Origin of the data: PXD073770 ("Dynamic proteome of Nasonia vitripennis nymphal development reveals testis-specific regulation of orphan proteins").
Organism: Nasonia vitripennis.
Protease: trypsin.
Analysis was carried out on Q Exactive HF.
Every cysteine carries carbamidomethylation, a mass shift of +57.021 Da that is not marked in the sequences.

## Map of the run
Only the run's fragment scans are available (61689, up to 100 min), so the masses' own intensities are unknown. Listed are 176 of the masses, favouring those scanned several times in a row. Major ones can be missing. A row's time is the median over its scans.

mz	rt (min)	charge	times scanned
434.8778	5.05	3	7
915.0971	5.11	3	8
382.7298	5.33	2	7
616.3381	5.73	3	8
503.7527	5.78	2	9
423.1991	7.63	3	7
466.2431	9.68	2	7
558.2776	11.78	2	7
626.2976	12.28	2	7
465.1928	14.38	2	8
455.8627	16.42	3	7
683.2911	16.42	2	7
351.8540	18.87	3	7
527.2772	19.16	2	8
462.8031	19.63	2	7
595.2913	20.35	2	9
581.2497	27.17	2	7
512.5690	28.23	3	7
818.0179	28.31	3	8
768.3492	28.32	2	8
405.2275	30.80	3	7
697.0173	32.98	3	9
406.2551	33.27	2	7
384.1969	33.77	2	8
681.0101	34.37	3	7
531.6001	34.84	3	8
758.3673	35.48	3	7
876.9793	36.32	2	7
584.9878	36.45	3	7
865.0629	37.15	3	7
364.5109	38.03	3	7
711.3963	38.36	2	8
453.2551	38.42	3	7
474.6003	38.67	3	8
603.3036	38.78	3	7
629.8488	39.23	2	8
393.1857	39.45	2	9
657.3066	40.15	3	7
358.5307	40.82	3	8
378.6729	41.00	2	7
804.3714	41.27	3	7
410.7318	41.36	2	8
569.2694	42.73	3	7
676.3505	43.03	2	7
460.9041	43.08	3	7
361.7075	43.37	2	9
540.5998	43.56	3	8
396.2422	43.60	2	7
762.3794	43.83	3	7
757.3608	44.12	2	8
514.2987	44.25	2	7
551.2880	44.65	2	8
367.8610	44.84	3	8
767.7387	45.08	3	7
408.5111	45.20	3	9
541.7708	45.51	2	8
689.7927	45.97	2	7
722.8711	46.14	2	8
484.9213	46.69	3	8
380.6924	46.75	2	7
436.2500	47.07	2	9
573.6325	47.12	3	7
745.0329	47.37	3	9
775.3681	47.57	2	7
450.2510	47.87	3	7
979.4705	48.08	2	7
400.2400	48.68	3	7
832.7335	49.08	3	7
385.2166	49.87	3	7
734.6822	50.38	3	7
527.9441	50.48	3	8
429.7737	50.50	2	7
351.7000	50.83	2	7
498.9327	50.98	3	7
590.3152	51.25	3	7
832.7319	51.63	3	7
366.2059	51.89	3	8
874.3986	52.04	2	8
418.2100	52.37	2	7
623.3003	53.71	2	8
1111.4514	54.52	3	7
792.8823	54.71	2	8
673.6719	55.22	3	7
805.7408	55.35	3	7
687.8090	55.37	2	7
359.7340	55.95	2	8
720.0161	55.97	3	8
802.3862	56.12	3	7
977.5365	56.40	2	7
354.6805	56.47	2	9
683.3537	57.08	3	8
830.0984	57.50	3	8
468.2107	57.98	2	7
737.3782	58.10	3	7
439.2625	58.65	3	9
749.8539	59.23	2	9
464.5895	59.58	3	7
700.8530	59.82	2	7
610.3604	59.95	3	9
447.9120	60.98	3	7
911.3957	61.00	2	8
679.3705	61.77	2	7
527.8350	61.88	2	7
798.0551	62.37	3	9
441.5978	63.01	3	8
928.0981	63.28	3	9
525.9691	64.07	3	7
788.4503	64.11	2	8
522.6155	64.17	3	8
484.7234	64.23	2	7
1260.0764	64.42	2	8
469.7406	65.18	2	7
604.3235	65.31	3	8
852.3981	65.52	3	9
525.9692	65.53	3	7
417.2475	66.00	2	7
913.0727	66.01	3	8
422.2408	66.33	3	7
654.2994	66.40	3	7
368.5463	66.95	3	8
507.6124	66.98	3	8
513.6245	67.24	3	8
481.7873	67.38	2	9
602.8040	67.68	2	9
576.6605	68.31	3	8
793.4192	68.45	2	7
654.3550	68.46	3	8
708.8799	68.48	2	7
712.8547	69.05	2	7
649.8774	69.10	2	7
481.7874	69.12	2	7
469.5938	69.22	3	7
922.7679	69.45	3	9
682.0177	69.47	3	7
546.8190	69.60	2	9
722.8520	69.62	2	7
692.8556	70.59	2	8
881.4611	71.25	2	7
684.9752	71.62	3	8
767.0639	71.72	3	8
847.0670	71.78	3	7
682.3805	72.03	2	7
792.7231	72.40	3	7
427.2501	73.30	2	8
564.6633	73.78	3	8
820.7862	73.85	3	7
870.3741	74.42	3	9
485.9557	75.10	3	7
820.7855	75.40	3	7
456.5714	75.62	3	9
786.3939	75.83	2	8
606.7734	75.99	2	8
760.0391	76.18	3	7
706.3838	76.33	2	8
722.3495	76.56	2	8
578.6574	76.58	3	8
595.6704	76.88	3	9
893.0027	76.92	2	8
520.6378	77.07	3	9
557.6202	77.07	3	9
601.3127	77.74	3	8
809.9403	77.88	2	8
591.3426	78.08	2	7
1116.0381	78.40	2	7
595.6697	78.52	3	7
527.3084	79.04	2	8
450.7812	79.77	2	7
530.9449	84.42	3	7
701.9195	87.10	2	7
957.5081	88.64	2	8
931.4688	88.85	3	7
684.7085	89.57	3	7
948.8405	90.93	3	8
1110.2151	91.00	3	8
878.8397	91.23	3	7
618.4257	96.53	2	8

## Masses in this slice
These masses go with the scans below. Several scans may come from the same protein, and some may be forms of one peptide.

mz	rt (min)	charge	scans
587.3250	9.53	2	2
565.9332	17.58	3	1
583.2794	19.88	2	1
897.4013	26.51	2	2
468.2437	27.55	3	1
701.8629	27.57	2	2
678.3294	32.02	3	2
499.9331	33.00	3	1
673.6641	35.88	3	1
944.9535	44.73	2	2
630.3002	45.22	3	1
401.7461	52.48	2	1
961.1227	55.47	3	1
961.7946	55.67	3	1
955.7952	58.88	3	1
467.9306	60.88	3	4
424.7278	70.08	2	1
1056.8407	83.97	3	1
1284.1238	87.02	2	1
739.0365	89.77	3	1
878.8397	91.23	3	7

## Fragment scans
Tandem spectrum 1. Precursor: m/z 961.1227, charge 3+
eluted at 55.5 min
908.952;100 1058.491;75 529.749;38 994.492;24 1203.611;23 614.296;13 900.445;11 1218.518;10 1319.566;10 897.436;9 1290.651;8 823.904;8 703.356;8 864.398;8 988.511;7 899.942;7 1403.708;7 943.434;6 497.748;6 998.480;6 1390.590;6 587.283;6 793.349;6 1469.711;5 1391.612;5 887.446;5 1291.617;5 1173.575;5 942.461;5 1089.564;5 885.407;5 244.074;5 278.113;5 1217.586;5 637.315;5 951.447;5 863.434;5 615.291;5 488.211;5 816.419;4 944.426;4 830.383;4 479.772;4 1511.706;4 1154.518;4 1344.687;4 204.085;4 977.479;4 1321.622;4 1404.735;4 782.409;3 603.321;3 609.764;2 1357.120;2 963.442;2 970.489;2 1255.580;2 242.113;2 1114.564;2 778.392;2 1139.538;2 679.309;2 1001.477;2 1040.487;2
Peak annotations: 679.309 y_5, 793.349 y_6 +N, 864.398 y_7 +A, 1058.491 y_9 +PP, 529.749 y_9++, 1218.518 y_10 +C, 609.764 y_10++, 1319.566 y_11 +T, 1390.590 y_12 +A, 1139.538 y_19++, 1217.586 y_21++ +GV, 1344.687 b_12, 897.436 y_8-CH4SO, 944.426 y_8-NH3, 994.492 y_9-CH4SO, 1040.487 y_9-H2O, 497.748 y_9-CH4SO++, 1154.518 y_10-CH4SO, 488.211 b_5-NH3, 587.283 b_6-NH3, 942.461 b_9-H2O, 823.904 b_15-NH3++
Proposed sequence: AVYNGVDQLKQQFATCPPANEQM(ox)QK [90%]
Protein: Eukaryotic translation initiation factor 3 subunit M (100114669, A0A7M7LIV1)

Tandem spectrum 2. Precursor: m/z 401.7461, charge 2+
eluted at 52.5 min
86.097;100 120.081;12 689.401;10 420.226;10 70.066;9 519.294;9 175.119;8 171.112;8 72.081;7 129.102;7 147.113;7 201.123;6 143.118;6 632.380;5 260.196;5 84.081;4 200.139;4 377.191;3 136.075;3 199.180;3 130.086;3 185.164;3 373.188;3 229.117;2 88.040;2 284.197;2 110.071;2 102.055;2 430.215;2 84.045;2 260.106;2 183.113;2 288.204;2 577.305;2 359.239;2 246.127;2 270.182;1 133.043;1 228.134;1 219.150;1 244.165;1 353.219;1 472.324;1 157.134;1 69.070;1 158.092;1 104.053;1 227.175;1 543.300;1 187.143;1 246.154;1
Peak annotations: 147.113 y_1 +K, 260.196 y_2 +L, 420.226 y_3 +C, 519.294 y_4 +V, 632.380 y_5 +L, 689.401 y_6 +G, 171.112 b_2 +LG, 284.197 b_3 +L, 543.300 b_5 +VC, 129.102 y_1-H2O, 130.086 y_1-NH3, 143.118 a_2, 260.106 int(VC), 270.182 int(GLV), 373.188 int(LVC), 72.081 imm(V), 84.081 imm(K-NH3), 86.097 imm(L/I), 133.043 imm(C(cam))
Proposed sequence: LGLVCLK [99%]
Protein: Eukaryotic translation initiation factor 3 subunit M (100114669, A0A7M7LIV1)

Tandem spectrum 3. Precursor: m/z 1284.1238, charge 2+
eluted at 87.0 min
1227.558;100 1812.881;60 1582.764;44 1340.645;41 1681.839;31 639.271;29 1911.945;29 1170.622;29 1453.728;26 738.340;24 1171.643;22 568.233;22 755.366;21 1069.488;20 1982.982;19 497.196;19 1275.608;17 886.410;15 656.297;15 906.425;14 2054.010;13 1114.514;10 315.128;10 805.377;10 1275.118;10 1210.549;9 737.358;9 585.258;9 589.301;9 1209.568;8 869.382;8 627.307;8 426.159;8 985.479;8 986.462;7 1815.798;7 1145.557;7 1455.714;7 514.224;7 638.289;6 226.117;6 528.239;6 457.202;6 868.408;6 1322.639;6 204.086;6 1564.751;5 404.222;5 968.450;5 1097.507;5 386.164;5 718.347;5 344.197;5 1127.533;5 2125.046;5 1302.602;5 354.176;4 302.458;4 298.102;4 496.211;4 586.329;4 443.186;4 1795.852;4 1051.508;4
Peak annotations: 404.222 y_4, 589.301 y_6 +NA, 718.347 y_7 +E, 805.377 y_8 +S, 906.425 y_9 +T, 1069.488 y_10 +Y, 1227.558 y_12 +GT, 1340.645 y_13 +L, 1453.728 y_14 +L, 1582.764 y_15 +E, 1681.839 y_16 +V, 1812.881 y_17 +M, 1911.945 y_18 +V, 1982.982 y_19 +A, 2054.010 y_20 +A, 2125.046 y_21 +A, 315.128 b_3 +QGE, 443.186 b_4 +Q, 514.224 b_5 +A, 585.258 b_6 +A, 656.297 b_7 +A, 755.366 b_8 +V, 886.410 b_9 +M, 985.479 b_10 +V, 1114.514 b_11 +E, 1210.549 y_12-NH3, 1322.639 y_13-H2O, 1564.751 y_15-H2O, 1795.852 y_17-NH3, 298.102 b_3-NH3, 426.159 b_4-NH3, 496.211 b_5-H2O, 497.196 b_5-NH3, 568.233 b_6-NH3, 638.289 b_7-H2O, 639.271 b_7-NH3, 737.358 b_8-H2O, 738.340 b_8-NH3, 868.408 b_9-H2O, 869.382 b_9-NH3, 968.450 b_10-NH3, 1097.507 b_11-NH3, 1275.118 prec-H2O++, 1275.608 prec-NH3++, 386.164 int(GEQA)
Proposed sequence: QGEQAAAVMVELLGTYTSENASAAR [99%]
Protein: Eukaryotic translation initiation factor 3 subunit M (100114669, A0A7M7LIV1)

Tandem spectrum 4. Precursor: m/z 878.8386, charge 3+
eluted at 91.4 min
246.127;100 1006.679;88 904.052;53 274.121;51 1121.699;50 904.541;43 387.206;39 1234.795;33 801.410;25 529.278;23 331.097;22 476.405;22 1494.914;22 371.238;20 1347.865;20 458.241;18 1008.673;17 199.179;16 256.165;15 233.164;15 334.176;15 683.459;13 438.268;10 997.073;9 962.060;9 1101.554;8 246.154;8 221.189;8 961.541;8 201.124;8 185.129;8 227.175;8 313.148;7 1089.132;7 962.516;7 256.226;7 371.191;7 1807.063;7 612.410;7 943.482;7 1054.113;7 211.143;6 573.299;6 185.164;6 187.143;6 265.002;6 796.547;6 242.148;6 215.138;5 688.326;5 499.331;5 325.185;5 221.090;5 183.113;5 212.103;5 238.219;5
Peak annotations: 371.238 y_3 +PVR, 499.331 y_4 +K, 612.410 y_5 +L, 683.459 y_6 +A, 796.547 y_7 +L, 1006.679 y_9 +PL, 1121.699 y_10 +D, 1234.795 y_11 +L, 1347.865 y_12 +L, 1494.914 y_13 +F, 1807.063 y_16 +PNT, 904.052 y_16++, 961.541 y_17++ +D, 997.073 y_18++ +A, 1089.132 y_20++ +AL, 274.121 b_2 +CI, 387.206 b_3 +L, 458.241 b_4 +A, 529.278 b_5 +A, 246.127 a_2, 185.129 int(LA), 199.179 int(IL-CO), 211.143 int(PL), 212.103 int(PN), 227.175 int(IL), 256.165 int(LAA), 313.148 int(PNT), 371.191 int(ALAD), 573.299 int(PNTFL)
Proposed sequence: CILAALADPNTFLLDPLLALKPVR [99%]
Protein: Eukaryotic translation initiation factor 3 subunit M (100114669, A0A7M7LIV1)

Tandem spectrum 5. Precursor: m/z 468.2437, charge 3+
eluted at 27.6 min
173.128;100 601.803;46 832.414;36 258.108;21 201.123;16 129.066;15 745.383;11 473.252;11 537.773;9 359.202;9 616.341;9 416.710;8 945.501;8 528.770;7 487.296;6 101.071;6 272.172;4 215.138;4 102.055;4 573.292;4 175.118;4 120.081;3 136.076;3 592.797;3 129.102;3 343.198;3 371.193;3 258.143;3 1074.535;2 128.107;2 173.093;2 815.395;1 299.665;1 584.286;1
Peak annotations: 175.118 y_1 +R, 272.172 y_2 +P, 359.202 y_3 +S, 487.296 y_4 +K, 616.341 y_5 +E, 745.383 y_6 +E, 832.414 y_7 +S, 416.710 y_7++, 945.501 y_8 +I, 473.252 y_8++, 1074.535 y_9 +E, 537.773 y_9++, 573.292 y_10++ +A, 601.803 y_11++ +G, 201.123 b_2 +SL, 258.143 b_3 +G, 299.665 y_5-H2O++, 815.395 y_7-NH3, 528.770 y_9-H2O++, 592.797 y_11-H2O++, 173.128 a_2, 101.071 int(GA-CO), 129.066 int(GA), 258.108 int(GAE), 371.193 int(LGAE), 102.055 imm(E)
Proposed sequence: SLGAEISEEKSPR [99%]
Protein: Eukaryotic translation initiation factor 3 subunit M (100114669, A0A7M7LIV1)

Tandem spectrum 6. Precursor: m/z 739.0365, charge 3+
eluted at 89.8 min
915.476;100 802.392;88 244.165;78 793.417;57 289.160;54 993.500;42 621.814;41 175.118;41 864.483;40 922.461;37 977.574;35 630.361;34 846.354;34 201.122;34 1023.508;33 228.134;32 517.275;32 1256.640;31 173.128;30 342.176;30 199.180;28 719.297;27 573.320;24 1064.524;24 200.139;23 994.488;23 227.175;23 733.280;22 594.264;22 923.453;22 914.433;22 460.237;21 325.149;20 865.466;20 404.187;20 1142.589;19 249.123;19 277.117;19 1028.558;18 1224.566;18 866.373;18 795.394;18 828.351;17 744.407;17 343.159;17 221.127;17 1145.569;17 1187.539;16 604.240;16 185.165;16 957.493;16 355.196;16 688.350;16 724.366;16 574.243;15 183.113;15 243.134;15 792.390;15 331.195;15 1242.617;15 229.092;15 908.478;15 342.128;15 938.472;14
Peak annotations: 244.165 y_2 +PK, 460.237 y_4 +SE, 573.320 y_5 +I, 688.350 y_6 +D, 802.392 y_7 +N, 915.476 y_8 +L, 1028.558 y_9 +L, 1142.589 y_10 +N, 1256.640 y_11 +N, 604.240 b_5, 733.280 b_6 +E, 846.354 b_7 +L, 1187.539 b_10 +LNN, 355.196 y_3-H2O, 828.351 b_7-H2O, 343.159 int(LND)
Proposed sequence: CSIQDELLNNLLNDISEPK [99%]
Protein: Eukaryotic translation initiation factor 4E transporter (A0A7M7Q968)
Likely co-fragmented peptide: QNVFDDFQCAAEYLIDNR, charge 3, m/z 740.00; its peaks: 175.118 y_1, 289.160 y_2, 342.176 b_3, 404.187 y_3, 517.275 y_4, 719.297 b_6, 793.417 y_6, 922.461 y_7, 993.500 y_8, 1224.566 y_10

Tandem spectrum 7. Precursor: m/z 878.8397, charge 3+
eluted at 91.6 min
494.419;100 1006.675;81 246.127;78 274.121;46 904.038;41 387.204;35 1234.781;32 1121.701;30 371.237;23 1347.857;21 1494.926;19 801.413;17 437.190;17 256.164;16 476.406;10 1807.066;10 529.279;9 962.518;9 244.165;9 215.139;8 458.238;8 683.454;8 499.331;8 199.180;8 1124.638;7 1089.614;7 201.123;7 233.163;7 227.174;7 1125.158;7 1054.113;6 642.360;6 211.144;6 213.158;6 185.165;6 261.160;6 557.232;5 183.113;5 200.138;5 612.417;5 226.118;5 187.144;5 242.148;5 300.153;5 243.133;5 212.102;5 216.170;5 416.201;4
Same precursor as scan 4 and at about the same time. Shared peaks include that scan's y_6, y_9, y_10, y_11, y_12, y_13, y_16 and y_16++.
Peak annotations: 371.237 y_3 +PVR, 499.331 y_4 +K, 612.417 y_5 +L, 683.454 y_6 +A, 1006.675 y_9 +PLL, 1121.701 y_10 +D, 1234.781 y_11 +L, 1347.857 y_12 +L, 1494.926 y_13 +F, 1807.066 y_16 +PNT, 904.038 y_16++, 1124.638 y_21++, 274.121 b_2 +CI, 387.204 b_3 +L, 458.238 b_4 +A, 529.279 b_5 +A, 642.360 b_6 +L, 246.127 a_2, 199.180 int(IL-CO), 211.144 int(PL), 212.102 int(PN), 227.174 int(IL), 233.163 int(FL-CO), 256.164 int(LAA), 261.160 int(FL), 300.153 int(LAD)
Proposed sequence: CILAALADPNTFLLDPLLALKPVR [99%]
Protein: Eukaryotic translation initiation factor 3 subunit M (100114669, A0A7M7LIV1)

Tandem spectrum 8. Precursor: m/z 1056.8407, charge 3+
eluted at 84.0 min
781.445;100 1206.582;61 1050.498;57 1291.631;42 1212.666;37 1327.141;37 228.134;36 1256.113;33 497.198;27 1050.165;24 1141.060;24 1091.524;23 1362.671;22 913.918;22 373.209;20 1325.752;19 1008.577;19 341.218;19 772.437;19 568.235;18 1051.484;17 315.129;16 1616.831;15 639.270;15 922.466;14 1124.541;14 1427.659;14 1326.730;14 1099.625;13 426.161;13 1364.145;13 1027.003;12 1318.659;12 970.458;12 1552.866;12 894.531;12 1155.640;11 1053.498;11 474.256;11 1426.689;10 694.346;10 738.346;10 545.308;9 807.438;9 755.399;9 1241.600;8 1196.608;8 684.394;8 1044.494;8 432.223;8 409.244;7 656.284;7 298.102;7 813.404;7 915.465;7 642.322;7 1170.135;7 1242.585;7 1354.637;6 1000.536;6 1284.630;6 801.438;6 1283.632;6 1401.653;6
Peak annotations: 913.918 y_17++, 970.458 y_18++ +L, 1027.003 y_19++ +L, 1091.524 y_20++ +E, 1141.060 y_21++ +V, 1206.582 y_22++ +M, 1256.113 y_23++ +V, 1291.631 y_24++ +A, 1327.141 y_25++ +A, 1362.671 y_26++ +A, 1426.689 y_27++ +Q, 315.129 b_3 +QGE, 298.102 b_3-NH3, 426.161 b_4-NH3, 497.198 b_5-NH3, 568.235 b_6-NH3, 639.270 b_7-NH3, 738.346 b_8-NH3, 1050.165 prec-H2O+++, 1050.498 prec-NH3+++
Proposed sequence: QGEQAAAVMVELLGTYTSENASAAREDAQR picked at isotope +2 [55%] or Q(deam)GEQAAAVMVELLGTYTSENASAAREDAQR picked at isotope +1 [30%]
A deamidated peptide is hard to tell from a heavier isotope of the unmodified one.
Protein: Eukaryotic translation initiation factor 3 subunit M (100114669, A0A7M7LIV1)

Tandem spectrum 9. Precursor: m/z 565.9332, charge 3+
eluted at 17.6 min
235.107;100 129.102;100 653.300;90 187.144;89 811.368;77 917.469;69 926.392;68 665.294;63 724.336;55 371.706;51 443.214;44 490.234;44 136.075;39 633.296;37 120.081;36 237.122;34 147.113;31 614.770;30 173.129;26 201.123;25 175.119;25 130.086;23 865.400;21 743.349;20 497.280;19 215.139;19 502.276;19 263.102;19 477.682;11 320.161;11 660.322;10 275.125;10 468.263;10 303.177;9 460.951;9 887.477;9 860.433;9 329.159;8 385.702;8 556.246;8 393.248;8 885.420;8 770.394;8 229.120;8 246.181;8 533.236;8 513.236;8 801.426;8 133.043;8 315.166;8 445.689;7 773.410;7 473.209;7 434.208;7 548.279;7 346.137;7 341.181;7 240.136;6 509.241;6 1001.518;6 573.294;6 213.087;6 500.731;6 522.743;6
Peak annotations: 175.119 y_1 +R, 490.234 y_4 +NNS, 653.300 y_5 +Y, 724.336 y_6 +A, 811.368 y_7 +S, 926.392 y_8 +D, 497.280 b_4, 329.159 b_5++ +C, 770.394 b_6 +L, 385.702 b_6++, 885.420 b_7 +D, 443.214 b_7++, 473.209 y_4-NH3, 240.136 b_4-H2O++, 434.208 b_7-H2O++, 341.181 int(KPD), 133.043 imm(C(cam)), 136.075 imm(Y)
Proposed sequence: RKPDCLDSAYNNSR [99%]
Protein: Eukaryotic translation initiation factor 4E transporter (A0A7M7Q968)

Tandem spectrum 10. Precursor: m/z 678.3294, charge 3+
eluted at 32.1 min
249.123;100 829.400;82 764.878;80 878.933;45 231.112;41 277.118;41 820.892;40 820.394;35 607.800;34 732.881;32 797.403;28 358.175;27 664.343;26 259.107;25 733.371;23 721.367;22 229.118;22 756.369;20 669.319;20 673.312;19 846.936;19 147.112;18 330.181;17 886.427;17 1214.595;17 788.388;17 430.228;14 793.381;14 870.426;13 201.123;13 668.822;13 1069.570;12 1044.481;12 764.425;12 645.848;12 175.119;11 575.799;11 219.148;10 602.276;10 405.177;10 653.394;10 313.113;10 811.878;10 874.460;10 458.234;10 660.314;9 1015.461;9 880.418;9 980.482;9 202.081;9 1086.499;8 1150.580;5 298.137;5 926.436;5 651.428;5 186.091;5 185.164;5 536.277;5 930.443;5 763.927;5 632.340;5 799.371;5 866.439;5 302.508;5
Peak annotations: 147.112 y_1 +K, 664.343 y_5, 793.381 y_6 +E, 930.443 y_7 +H, 1044.481 y_8 +N, 1214.595 y_10 +GL, 607.800 y_10++, 721.367 y_12++ +NL, 764.878 y_13++ +S, 829.400 y_14++ +E, 878.933 y_15++ +V, 277.118 b_2 +EF, 866.439 y_7-CH4SO, 980.482 y_8-CH4SO, 575.799 y_10-CH4SO++, 732.881 y_13-CH4SO++, 756.369 y_13-NH3++, 797.403 y_14-CH4SO++, 820.394 y_14-H2O++, 820.892 y_14-NH3++, 846.936 y_15-CH4SO++, 870.426 y_15-NH3++, 259.107 b_2-H2O, 358.175 b_3-H2O, 1086.499 b_10-NH3, 249.123 a_2, 201.123 int(VE-CO), 202.081 int(SN), 229.118 int(VE)
Proposed sequence: EFVESNLGLNHEQNM(ox)KK [99%]
Protein: Eukaryotic translation initiation factor 3 subunit M (100114669, A0A7M7LIV1)

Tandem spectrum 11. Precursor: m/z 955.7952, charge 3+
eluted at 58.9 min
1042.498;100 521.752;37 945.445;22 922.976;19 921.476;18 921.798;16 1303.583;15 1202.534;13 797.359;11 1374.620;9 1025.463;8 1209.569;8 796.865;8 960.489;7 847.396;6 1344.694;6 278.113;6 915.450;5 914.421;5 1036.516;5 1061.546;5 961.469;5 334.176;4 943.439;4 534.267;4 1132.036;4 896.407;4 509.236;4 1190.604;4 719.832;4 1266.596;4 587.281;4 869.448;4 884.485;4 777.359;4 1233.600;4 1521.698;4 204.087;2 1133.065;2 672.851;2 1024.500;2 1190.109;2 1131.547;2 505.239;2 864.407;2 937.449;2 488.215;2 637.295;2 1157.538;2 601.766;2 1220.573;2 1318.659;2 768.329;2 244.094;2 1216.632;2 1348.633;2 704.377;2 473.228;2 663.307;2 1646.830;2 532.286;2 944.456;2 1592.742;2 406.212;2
Relative to scan 1, this peptide measures about 15.98 Da lighter. Recurring here: that scan's b_12. Moved by the same mass, divided by the ion's charge: scan 1's y_6 to 777.359, y_9 to 1042.498, y_9++ to 521.752, y_10 to 1202.534, y_10++ to 601.766.
Peak annotations: 406.212 y_3 +MQK, 534.267 y_4 +Q, 663.307 y_5 +E, 777.359 y_6 +N, 945.445 y_8 +PA, 473.228 y_8++, 1042.498 y_9 +P, 521.752 y_9++, 1202.534 y_10 +C, 601.766 y_10++, 1303.583 y_11 +T, 1374.620 y_12 +A, 1521.698 y_13 +F, 1131.547 y_19++, 1209.569 y_21++ +GV, 1266.596 y_22++ +N, 334.176 b_3 +AVY, 505.239 b_5 +NG, 847.396 b_8 +VDQ, 960.489 b_9 +L, 1216.632 b_11 +KQ, 1344.694 b_12 +Q, 672.851 b_12++, 1024.500 y_9-H2O, 1025.463 y_9-NH3, 944.456 y_16-H2O++, 488.215 b_5-NH3, 587.281 b_6-NH3, 943.439 b_9-NH3, 1646.830 b_15-NH3, 1036.516 b_19-NH3++, 1157.538 b_21-H2O++, 244.094 int(DQ), 278.113 int(YN), 509.236 int(PPANE), 532.286 int(KQQF), 637.295 int(PPANEQ)
Proposed sequence: AVYNGVDQLKQQFATCPPANEQMQK [99%]
Protein: Eukaryotic translation initiation factor 3 subunit M (100114669, A0A7M7LIV1)

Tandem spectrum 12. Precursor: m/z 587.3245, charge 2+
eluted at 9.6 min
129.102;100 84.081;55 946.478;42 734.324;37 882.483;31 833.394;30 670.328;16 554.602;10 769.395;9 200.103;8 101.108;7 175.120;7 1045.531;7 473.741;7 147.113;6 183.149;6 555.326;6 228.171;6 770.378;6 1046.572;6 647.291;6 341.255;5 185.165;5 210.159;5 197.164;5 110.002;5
Peak annotations: 175.120 y_1 +R, 647.291 y_5, 734.324 y_6 +S, 833.394 y_7 +V, 946.478 y_8 +L, 473.741 y_8++, 228.171 b_2 +KV, 341.255 b_3 +L, 670.328 y_6-CH4SO, 769.395 y_7-CH4SO, 882.483 y_8-CH4SO, 210.159 b_2-H2O, 101.108 a_1, 555.326 prec-CH4SO++, 84.081 imm(K-NH3)
Proposed sequence: KVLVSSTM(ox)HR [99%]
Protein: Eukaryotic translation initiation factor 3 subunit M (100114669, A0A7M7LIV1)

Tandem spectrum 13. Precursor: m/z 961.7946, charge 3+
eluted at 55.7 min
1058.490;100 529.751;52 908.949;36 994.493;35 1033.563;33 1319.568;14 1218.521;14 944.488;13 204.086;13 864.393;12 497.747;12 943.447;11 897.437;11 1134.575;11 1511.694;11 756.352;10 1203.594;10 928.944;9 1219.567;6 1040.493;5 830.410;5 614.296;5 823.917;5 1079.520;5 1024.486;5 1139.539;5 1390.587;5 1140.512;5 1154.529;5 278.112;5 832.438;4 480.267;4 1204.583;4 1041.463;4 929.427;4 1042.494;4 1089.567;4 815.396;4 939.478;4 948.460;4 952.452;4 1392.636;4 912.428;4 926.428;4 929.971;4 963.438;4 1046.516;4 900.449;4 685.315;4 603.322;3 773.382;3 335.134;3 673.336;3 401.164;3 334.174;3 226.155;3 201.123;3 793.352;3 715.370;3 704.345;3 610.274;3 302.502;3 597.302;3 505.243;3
Peak annotations: 793.352 y_6, 864.393 y_7 +A, 1058.490 y_9 +PP, 529.751 y_9++, 1218.521 y_10 +C, 1319.568 y_11 +T, 1390.587 y_12 +A, 1139.539 y_19++, 334.174 b_3 +AVY, 505.243 b_5 +NG, 832.438 b_15++, 912.428 b_16++ +C, 897.437 y_8-CH4SO, 994.493 y_9-CH4SO, 1040.493 y_9-H2O, 1041.463 y_9-NH3, 497.747 y_9-CH4SO++, 1154.529 y_10-CH4SO, 943.447 b_9-NH3, 773.382 b_14-NH3++, 823.917 b_15-NH3++, 952.452 b_17-NH3++, 278.112 int(YN), 335.134 int(YNG)
Proposed sequence: AVYNGVDQLKQQFATCPPANEQM(ox)QK picked at isotope +2 [75%] or AVYN(deam)GVDQLKQQFATCPPANEQM(ox)QK picked at isotope +1 [10%]
A deamidated peptide is hard to tell from a heavier isotope of the unmodified one.
Protein: Eukaryotic translation initiation factor 3 subunit M (100114669, A0A7M7LIV1)

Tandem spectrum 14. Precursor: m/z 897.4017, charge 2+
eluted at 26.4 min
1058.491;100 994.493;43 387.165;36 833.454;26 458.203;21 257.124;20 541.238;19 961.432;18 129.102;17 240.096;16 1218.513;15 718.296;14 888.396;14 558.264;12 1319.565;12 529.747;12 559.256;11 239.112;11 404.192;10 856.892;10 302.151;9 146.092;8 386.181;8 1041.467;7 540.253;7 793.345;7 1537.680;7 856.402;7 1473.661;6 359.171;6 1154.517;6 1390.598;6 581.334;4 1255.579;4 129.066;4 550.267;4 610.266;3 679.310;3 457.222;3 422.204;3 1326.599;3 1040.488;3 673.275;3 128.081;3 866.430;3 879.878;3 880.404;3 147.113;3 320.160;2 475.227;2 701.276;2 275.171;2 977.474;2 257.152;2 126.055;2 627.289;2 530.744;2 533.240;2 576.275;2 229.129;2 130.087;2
Compared with scan 1, the neutral mass is about 1087.56 Da lighter. Shared peaks include scan 1's y_5, y_6, y_9, y_9++, y_10, y_11 and y_12. Shifted by that mass: scan 1's b_12 to 257.124 (b_2 here).
Peak annotations: 147.113 y_1 +K, 275.171 y_2 +Q, 422.204 y_3 +M(ox), 550.267 y_4 +Q, 679.310 y_5 +E, 793.345 y_6 +N, 961.432 y_8 +PA, 1058.491 y_9 +P, 529.747 y_9++, 1218.513 y_10 +C, 1319.565 y_11 +T, 1390.598 y_12 +A, 1537.680 y_13 +F, 257.124 b_2 +QQ, 404.192 b_3 +F, 475.227 b_4 +A, 576.275 b_5 +T, 129.102 y_1-H2O, 130.087 y_1-NH3, 533.240 y_4-NH3, 994.493 y_9-CH4SO, 1040.488 y_9-H2O, 1041.467 y_9-NH3, 1154.517 y_10-CH4SO, 1326.599 y_12-CH4SO, 239.112 b_2-H2O, 240.096 b_2-NH3, 386.181 b_3-H2O, 387.165 b_3-NH3, 457.222 b_4-H2O, 458.203 b_4-NH3, 558.264 b_5-H2O, 559.256 b_5-NH3, 718.296 b_6-H2O, 229.129 a_2, 888.396 prec-H2O++, 302.151 int(FAT-H2O), 320.160 int(FAT)
Proposed sequence: QQFATCPPANEQM(ox)QK [99%]
Protein: Eukaryotic translation initiation factor 3 subunit M (100114669, A0A7M7LIV1)

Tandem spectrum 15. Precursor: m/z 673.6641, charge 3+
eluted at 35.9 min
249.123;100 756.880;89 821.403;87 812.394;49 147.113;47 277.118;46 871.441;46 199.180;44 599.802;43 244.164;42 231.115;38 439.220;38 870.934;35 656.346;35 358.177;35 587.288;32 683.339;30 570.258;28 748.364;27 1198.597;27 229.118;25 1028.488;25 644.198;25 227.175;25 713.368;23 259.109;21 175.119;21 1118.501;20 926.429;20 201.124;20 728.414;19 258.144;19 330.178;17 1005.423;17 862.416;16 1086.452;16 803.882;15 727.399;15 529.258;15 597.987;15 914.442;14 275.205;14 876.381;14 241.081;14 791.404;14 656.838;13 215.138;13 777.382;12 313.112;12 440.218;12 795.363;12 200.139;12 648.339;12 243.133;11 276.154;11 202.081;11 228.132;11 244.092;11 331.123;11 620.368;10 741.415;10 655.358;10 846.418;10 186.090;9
Peak annotations: 147.113 y_1 +K, 275.205 y_2 +K, 648.339 y_5 +QNM, 777.382 y_6 +E, 914.442 y_7 +H, 1028.488 y_8 +N, 1198.597 y_10 +GL, 599.802 y_10++, 656.346 y_11++ +L, 713.368 y_12++ +N, 756.880 y_13++ +S, 821.403 y_14++ +E, 870.934 y_15++ +V, 277.118 b_2 +EF, 748.364 y_13-NH3++, 812.394 y_14-H2O++, 862.416 y_15-NH3++, 259.109 b_2-H2O, 358.177 b_3-H2O, 249.123 a_2, 200.139 int(NL-CO), 201.124 int(VE-CO), 202.081 int(SN), 228.132 int(NL), 229.118 int(VE), 313.112 int(ESN-H2O), 331.123 int(ESN), 871.441 y_15++ iso1
Proposed sequence: EFVESNLGLNHEQNMKK picked at isotope +2 [99%]
Protein: Eukaryotic translation initiation factor 3 subunit M (100114669, A0A7M7LIV1)

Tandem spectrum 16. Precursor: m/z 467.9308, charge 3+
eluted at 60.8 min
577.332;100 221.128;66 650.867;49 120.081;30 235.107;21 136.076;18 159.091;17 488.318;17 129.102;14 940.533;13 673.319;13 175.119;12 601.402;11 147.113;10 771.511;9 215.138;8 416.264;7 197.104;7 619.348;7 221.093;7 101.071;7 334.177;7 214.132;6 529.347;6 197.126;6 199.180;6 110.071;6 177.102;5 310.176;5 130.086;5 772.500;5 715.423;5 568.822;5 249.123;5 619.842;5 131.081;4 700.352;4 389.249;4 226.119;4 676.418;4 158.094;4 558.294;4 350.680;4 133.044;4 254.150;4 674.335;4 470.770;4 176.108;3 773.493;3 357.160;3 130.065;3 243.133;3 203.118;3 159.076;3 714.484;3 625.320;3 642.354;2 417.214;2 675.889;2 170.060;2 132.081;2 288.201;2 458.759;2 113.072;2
Peak annotations: 175.119 y_1 +R, 288.201 y_2 +L, 416.264 y_3 +Q, 529.347 y_4 +L, 715.423 y_5 +W, 940.533 y_7 +PQ, 470.770 y_7++, 577.332 y_9++ +GR, 650.867 y_10++ +F, 249.123 b_2 +TF, 158.094 y_1-NH3, 568.822 y_9-NH3++, 642.354 y_10-NH3++, 221.128 a_2, 226.119 int(PQ), 101.071 imm(Q), 120.081 imm(F), 159.091 imm(W)
Proposed sequence: TFGRPQWLQLR [99%]
Protein: Eukaryotic translation initiation factor 3 subunit M (100114669, A0A7M7LIV1)

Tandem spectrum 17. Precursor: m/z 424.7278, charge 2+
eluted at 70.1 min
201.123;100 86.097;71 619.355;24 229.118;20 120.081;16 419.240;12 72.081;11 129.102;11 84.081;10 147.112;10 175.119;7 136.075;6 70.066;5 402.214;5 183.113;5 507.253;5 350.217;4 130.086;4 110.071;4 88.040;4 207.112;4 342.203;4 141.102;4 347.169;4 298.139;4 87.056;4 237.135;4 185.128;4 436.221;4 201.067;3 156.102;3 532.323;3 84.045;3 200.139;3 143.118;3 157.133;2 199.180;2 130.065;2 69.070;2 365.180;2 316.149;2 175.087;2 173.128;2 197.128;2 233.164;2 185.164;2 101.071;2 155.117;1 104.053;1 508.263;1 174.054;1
Peak annotations: 147.112 y_1 +K, 365.180 y_2 +W(diox), 436.221 y_3 +A, 507.253 y_4 +A, 229.118 b_2 +DL, 342.203 b_3 +L, 129.102 y_1-H2O, 130.086 y_1-NH3, 347.169 y_2-H2O, 88.040 a_1, 201.123 a_2, 157.133 int(LA-CO), 185.128 int(LA), 84.081 imm(K-NH3), 86.097 imm(L/I)
Proposed sequence: DLLAAW(diox)K [70%]
Protein: Eukaryotic translation initiation factor 3 subunit M (100114669, A0A7M7LIV1), if the peptide is right

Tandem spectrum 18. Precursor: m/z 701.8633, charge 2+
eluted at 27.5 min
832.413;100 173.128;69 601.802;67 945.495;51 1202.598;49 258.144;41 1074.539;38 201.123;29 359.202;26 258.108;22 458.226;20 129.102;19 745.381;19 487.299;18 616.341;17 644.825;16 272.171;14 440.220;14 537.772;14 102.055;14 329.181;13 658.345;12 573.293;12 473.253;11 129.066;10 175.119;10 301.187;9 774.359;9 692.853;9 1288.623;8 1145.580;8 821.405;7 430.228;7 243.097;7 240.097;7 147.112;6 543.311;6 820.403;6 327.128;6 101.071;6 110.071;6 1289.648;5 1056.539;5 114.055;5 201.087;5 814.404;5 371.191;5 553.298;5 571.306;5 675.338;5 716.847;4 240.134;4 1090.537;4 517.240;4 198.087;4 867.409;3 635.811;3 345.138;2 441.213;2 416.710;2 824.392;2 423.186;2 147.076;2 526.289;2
The same neutral mass as scan 5, in a different charge state and at about the same time. Shared peaks include scan 5's y_7, y_7++, y_8, y_8++, y_9, y_9++, y_10++ and y_11++.
Peak annotations: 175.119 y_1 +R, 272.171 y_2 +P, 359.202 y_3 +S, 487.299 y_4 +K, 616.341 y_5 +E, 745.381 y_6 +E, 832.413 y_7 +S, 416.710 y_7++, 945.495 y_8 +I, 473.253 y_8++, 1074.539 y_9 +E, 537.772 y_9++, 1145.580 y_10 +A, 573.293 y_10++, 1202.598 y_11 +G, 601.802 y_11++, 201.123 b_2 +SL, 258.144 b_3 +G, 329.181 b_4 +A, 458.226 b_5 +E, 571.306 b_6 +I, 658.345 b_7 +S, 814.404 y_7-H2O, 240.134 b_3-H2O, 553.298 b_6-H2O, 173.128 a_2, 301.187 a_4, 430.228 a_5, 543.311 a_6, 692.853 prec-H2O++, 101.071 int(GA-CO), 129.066 int(GA), 201.087 int(AE), 240.097 int(GAE-H2O), 258.108 int(GAE), 371.191 int(LGAE), 102.055 imm(E)
Proposed sequence: SLGAEISEEKSPR [99%]
Protein: Eukaryotic translation initiation factor 3 subunit M (100114669, A0A7M7LIV1)

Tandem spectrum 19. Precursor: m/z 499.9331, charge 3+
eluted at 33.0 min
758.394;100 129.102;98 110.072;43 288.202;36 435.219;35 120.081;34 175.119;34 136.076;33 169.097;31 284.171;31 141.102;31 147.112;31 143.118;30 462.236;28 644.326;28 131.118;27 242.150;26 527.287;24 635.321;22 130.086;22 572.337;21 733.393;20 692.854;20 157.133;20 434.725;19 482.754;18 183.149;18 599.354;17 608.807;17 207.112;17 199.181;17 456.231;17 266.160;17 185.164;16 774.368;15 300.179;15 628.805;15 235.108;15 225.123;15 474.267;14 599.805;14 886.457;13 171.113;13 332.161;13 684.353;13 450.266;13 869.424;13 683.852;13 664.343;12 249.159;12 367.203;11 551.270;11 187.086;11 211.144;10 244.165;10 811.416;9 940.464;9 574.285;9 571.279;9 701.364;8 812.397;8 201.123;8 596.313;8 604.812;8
Peak annotations: 147.112 y_1 +K, 284.171 y_2 +H, 527.287 y_4 +KD, 664.343 y_5 +H, 811.416 y_6 +F, 940.464 y_7 +E, 608.807 y_9++ +YL, 644.326 y_10++ +A, 692.854 y_11++ +P, 462.236 y_11+++, 211.144 b_2 +LP, 129.102 y_1-H2O, 130.086 y_1-NH3, 266.160 y_2-H2O, 599.805 y_9-H2O++, 635.321 y_10-H2O++, 683.852 y_11-H2O++, 183.149 a_2, 332.161 int(PAY), 574.285 int(PAYLE), 110.072 imm(H), 120.081 imm(F), 136.076 imm(Y), 684.353 y_11-H2O++ iso1
Proposed sequence: LPAYLEFHKDHK [99%]
Protein: Eukaryotic translation initiation factor 3 subunit M (100114669, A0A7M7LIV1)

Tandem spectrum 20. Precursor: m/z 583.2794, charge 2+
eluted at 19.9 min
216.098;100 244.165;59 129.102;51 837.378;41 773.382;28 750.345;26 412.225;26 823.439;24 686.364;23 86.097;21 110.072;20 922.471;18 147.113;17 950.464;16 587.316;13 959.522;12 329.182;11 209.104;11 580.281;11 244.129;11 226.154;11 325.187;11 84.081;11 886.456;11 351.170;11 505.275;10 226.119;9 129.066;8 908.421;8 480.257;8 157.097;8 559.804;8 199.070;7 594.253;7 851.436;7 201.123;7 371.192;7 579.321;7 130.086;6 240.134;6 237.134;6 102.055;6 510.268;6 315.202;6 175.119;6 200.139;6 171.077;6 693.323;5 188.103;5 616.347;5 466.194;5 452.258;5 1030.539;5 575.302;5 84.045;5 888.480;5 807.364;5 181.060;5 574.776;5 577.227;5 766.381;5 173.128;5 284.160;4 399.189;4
Peak annotations: 147.113 y_1 +K, 351.170 y_3 +GM(ox), 466.194 y_4 +D, 594.253 y_5 +Q, 693.323 y_6 +V, 750.345 y_7 +G, 837.378 y_8 +S, 950.464 y_9 +L, 216.098 b_2 +TN, 329.182 b_3 +L, 129.102 y_1-H2O, 130.086 y_1-NH3, 577.227 y_5-NH3, 773.382 y_8-CH4SO, 199.070 b_2-NH3, 399.189 b_4-NH3, 188.103 a_2, 84.045 imm(Q-NH3), 84.081 imm(K-NH3), 86.097 imm(L/I)
Proposed sequence: TNLSGVQDGM(ox)K [99%]
Protein: Eukaryotic translation initiation factor 3 subunit M (100114669, A0A7M7LIV1)
Likely co-fragmented peptide: GVSVHVSNAAPK, charge 2, m/z 583.32; its peaks: 157.097 b_2, 244.129 b_3, 244.165 y_2, 315.202 y_3, 480.257 b_5, 579.321 b_6, 587.316 y_6, 823.439 y_8, 851.436 b_9, 922.471 b_10

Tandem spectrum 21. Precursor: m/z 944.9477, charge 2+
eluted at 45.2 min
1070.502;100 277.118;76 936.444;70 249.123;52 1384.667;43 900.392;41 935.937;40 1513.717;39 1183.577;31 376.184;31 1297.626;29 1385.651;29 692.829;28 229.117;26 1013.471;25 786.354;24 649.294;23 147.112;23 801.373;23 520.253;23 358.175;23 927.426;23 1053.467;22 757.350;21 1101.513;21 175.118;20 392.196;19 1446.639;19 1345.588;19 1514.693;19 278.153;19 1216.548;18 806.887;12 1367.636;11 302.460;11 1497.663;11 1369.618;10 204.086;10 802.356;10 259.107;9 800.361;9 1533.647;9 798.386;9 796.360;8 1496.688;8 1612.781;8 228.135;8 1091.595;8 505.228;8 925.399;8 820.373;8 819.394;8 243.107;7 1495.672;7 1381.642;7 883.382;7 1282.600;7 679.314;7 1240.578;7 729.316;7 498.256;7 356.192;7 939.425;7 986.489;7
Compared with scan 10, this peptide measures about 144.09 Da lighter. The peaks in common include that scan's b_2 and y_1. Shifted by that mass: that scan's y_5 to 520.253 (y_4 here), y_6 to 649.294 (y_5 here), y_7 to 786.354 (y_6 here), y_8 to 900.392 (y_7 here), y_10 to 1070.502 (y_9 here).
Peak annotations: 147.112 y_1 +K, 278.153 y_2 +M, 392.196 y_3 +N, 520.253 y_4 +Q, 649.294 y_5 +E, 786.354 y_6 +H, 900.392 y_7 +N, 1013.471 y_8 +L, 1070.502 y_9 +G, 1183.577 y_10 +L, 1297.626 y_11 +N, 1384.667 y_12 +S, 692.829 y_12++, 1513.717 y_13 +E, 757.350 y_13++, 1612.781 y_14 +V, 806.887 y_14++, 277.118 b_2 +EF, 376.184 b_3 +V, 505.228 b_4 +E, 819.394 b_7 +SNL, 1240.578 b_11, 1369.618 b_12 +E, 883.382 y_7-NH3, 1053.467 y_9-NH3, 1367.636 y_12-NH3, 1495.672 y_13-H2O, 1496.688 y_13-NH3, 798.386 y_14-NH3++, 259.107 b_2-H2O, 358.175 b_3-H2O, 801.373 b_7-H2O, 802.356 b_7-NH3, 249.123 a_2, 935.937 prec-H2O++, 936.444 prec-NH3++, 228.135 int(NL), 229.117 int(VE), 243.107 int(QN)
Proposed sequence: EFVESNLGLNHEQNMK [99%]
Protein: Eukaryotic translation initiation factor 3 subunit M (100114669, A0A7M7LIV1)

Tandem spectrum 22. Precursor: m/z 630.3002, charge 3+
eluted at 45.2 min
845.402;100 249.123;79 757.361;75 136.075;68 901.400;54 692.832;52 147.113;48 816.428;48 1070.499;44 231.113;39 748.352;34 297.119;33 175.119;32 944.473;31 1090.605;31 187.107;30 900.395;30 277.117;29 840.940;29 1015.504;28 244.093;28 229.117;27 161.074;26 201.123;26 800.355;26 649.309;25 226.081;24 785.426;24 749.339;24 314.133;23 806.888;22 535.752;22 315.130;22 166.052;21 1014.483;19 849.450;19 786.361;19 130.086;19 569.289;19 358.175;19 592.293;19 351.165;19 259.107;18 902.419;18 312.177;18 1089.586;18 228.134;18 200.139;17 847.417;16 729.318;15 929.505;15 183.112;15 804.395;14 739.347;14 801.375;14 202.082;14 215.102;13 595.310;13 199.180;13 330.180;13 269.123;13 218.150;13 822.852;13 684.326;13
Same neutral mass as scan 21, in a different charge state and at about the same time. Shared peaks include that scan's b_2, y_1, y_6, y_7, y_9, y_12++, y_13++ and y_14++.
Peak annotations: 147.113 y_1 +K, 786.361 y_6, 900.395 y_7 +N, 1070.499 y_9 +GL, 535.752 y_9++, 592.293 y_10++ +L, 692.832 y_12++ +SN, 757.361 y_13++ +E, 806.888 y_14++ +V, 277.117 b_2 +EF, 749.339 b_13++, 130.086 y_1-NH3, 684.326 y_12-NH3++, 748.352 y_13-H2O++, 259.107 b_2-H2O, 358.175 b_3-H2O, 801.375 b_7-H2O, 249.123 a_2
Proposed sequence: EFVESNLGLNHEQNMK [99%]
Protein: Eukaryotic translation initiation factor 3 subunit M (100114669, A0A7M7LIV1)

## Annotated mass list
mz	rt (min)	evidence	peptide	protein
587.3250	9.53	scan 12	KVLVSSTM(ox)HR	Eukaryotic translation initiation factor 3 subunit M (A0A7M7LIV1)
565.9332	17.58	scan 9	RKPDCLDSAYNNSR	Eukaryotic translation initiation factor 4E transporter (A0A7M7Q968)
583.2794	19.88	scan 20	TNLSGVQDGM(ox)K	Eukaryotic translation initiation factor 3 subunit M (A0A7M7LIV1)
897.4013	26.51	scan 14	QQFATCPPANEQM(ox)QK	Eukaryotic translation initiation factor 3 subunit M (A0A7M7LIV1)
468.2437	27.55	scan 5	SLGAEISEEKSPR	Eukaryotic translation initiation factor 3 subunit M (A0A7M7LIV1)
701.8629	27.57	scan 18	SLGAEISEEKSPR	Eukaryotic translation initiation factor 3 subunit M (A0A7M7LIV1)
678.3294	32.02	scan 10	EFVESNLGLNHEQNM(ox)KK	Eukaryotic translation initiation factor 3 subunit M (A0A7M7LIV1)
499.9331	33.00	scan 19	LPAYLEFHKDHK	Eukaryotic translation initiation factor 3 subunit M (A0A7M7LIV1)
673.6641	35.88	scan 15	EFVESNLGLNHEQNMKK picked at isotope +2	Eukaryotic translation initiation factor 3 subunit M (A0A7M7LIV1)
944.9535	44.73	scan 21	EFVESNLGLNHEQNMK	Eukaryotic translation initiation factor 3 subunit M (A0A7M7LIV1)
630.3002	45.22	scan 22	EFVESNLGLNHEQNMK	Eukaryotic translation initiation factor 3 subunit M (A0A7M7LIV1)
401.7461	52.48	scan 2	LGLVCLK	Eukaryotic translation initiation factor 3 subunit M (A0A7M7LIV1)
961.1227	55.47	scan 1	AVYNGVDQLKQQFATCPPANEQM(ox)QK	Eukaryotic translation initiation factor 3 subunit M (A0A7M7LIV1)
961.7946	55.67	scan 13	AVYNGVDQLKQQFATCPPANEQM(ox)QK picked at isotope +2 (uncertain)	Eukaryotic translation initiation factor 3 subunit M (A0A7M7LIV1)
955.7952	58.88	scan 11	AVYNGVDQLKQQFATCPPANEQMQK	Eukaryotic translation initiation factor 3 subunit M (A0A7M7LIV1)
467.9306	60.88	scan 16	TFGRPQWLQLR	Eukaryotic translation initiation factor 3 subunit M (A0A7M7LIV1)
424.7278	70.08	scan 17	DLLAAW(diox)K (uncertain)	Eukaryotic translation initiation factor 3 subunit M (A0A7M7LIV1), if the peptide is right
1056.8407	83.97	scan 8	QGEQAAAVMVELLGTYTSENASAAREDAQR picked at isotope +2 (uncertain)	Eukaryotic translation initiation factor 3 subunit M (A0A7M7LIV1)
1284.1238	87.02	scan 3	QGEQAAAVMVELLGTYTSENASAAR	Eukaryotic translation initiation factor 3 subunit M (A0A7M7LIV1)
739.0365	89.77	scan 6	CSIQDELLNNLLNDISEPK	Eukaryotic translation initiation factor 4E transporter (A0A7M7Q968)
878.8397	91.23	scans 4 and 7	CILAALADPNTFLLDPLLALKPVR	Eukaryotic translation initiation factor 3 subunit M (A0A7M7LIV1)

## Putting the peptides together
- Scans 1, 2, 3, 4, 5, 7, 8, 10, 11, 12, 13, 14, 15, 16, 18, 19, 20, 21 and 22: 13 peptides of Eukaryotic translation initiation factor 3 subunit M (100114669, A0A7M7LIV1). These scans cover residues 25-37, 100-106, 141-165, 179-232, 251-279, 334-354 and 362-372 of its 392 residues. Scan 17 may belong here too.
- Scans 6 and 9: 2 peptides of Eukaryotic translation initiation factor 4E transporter (A0A7M7Q968). These scans cover residues 112-125 and 623-641 of its 1401 residues.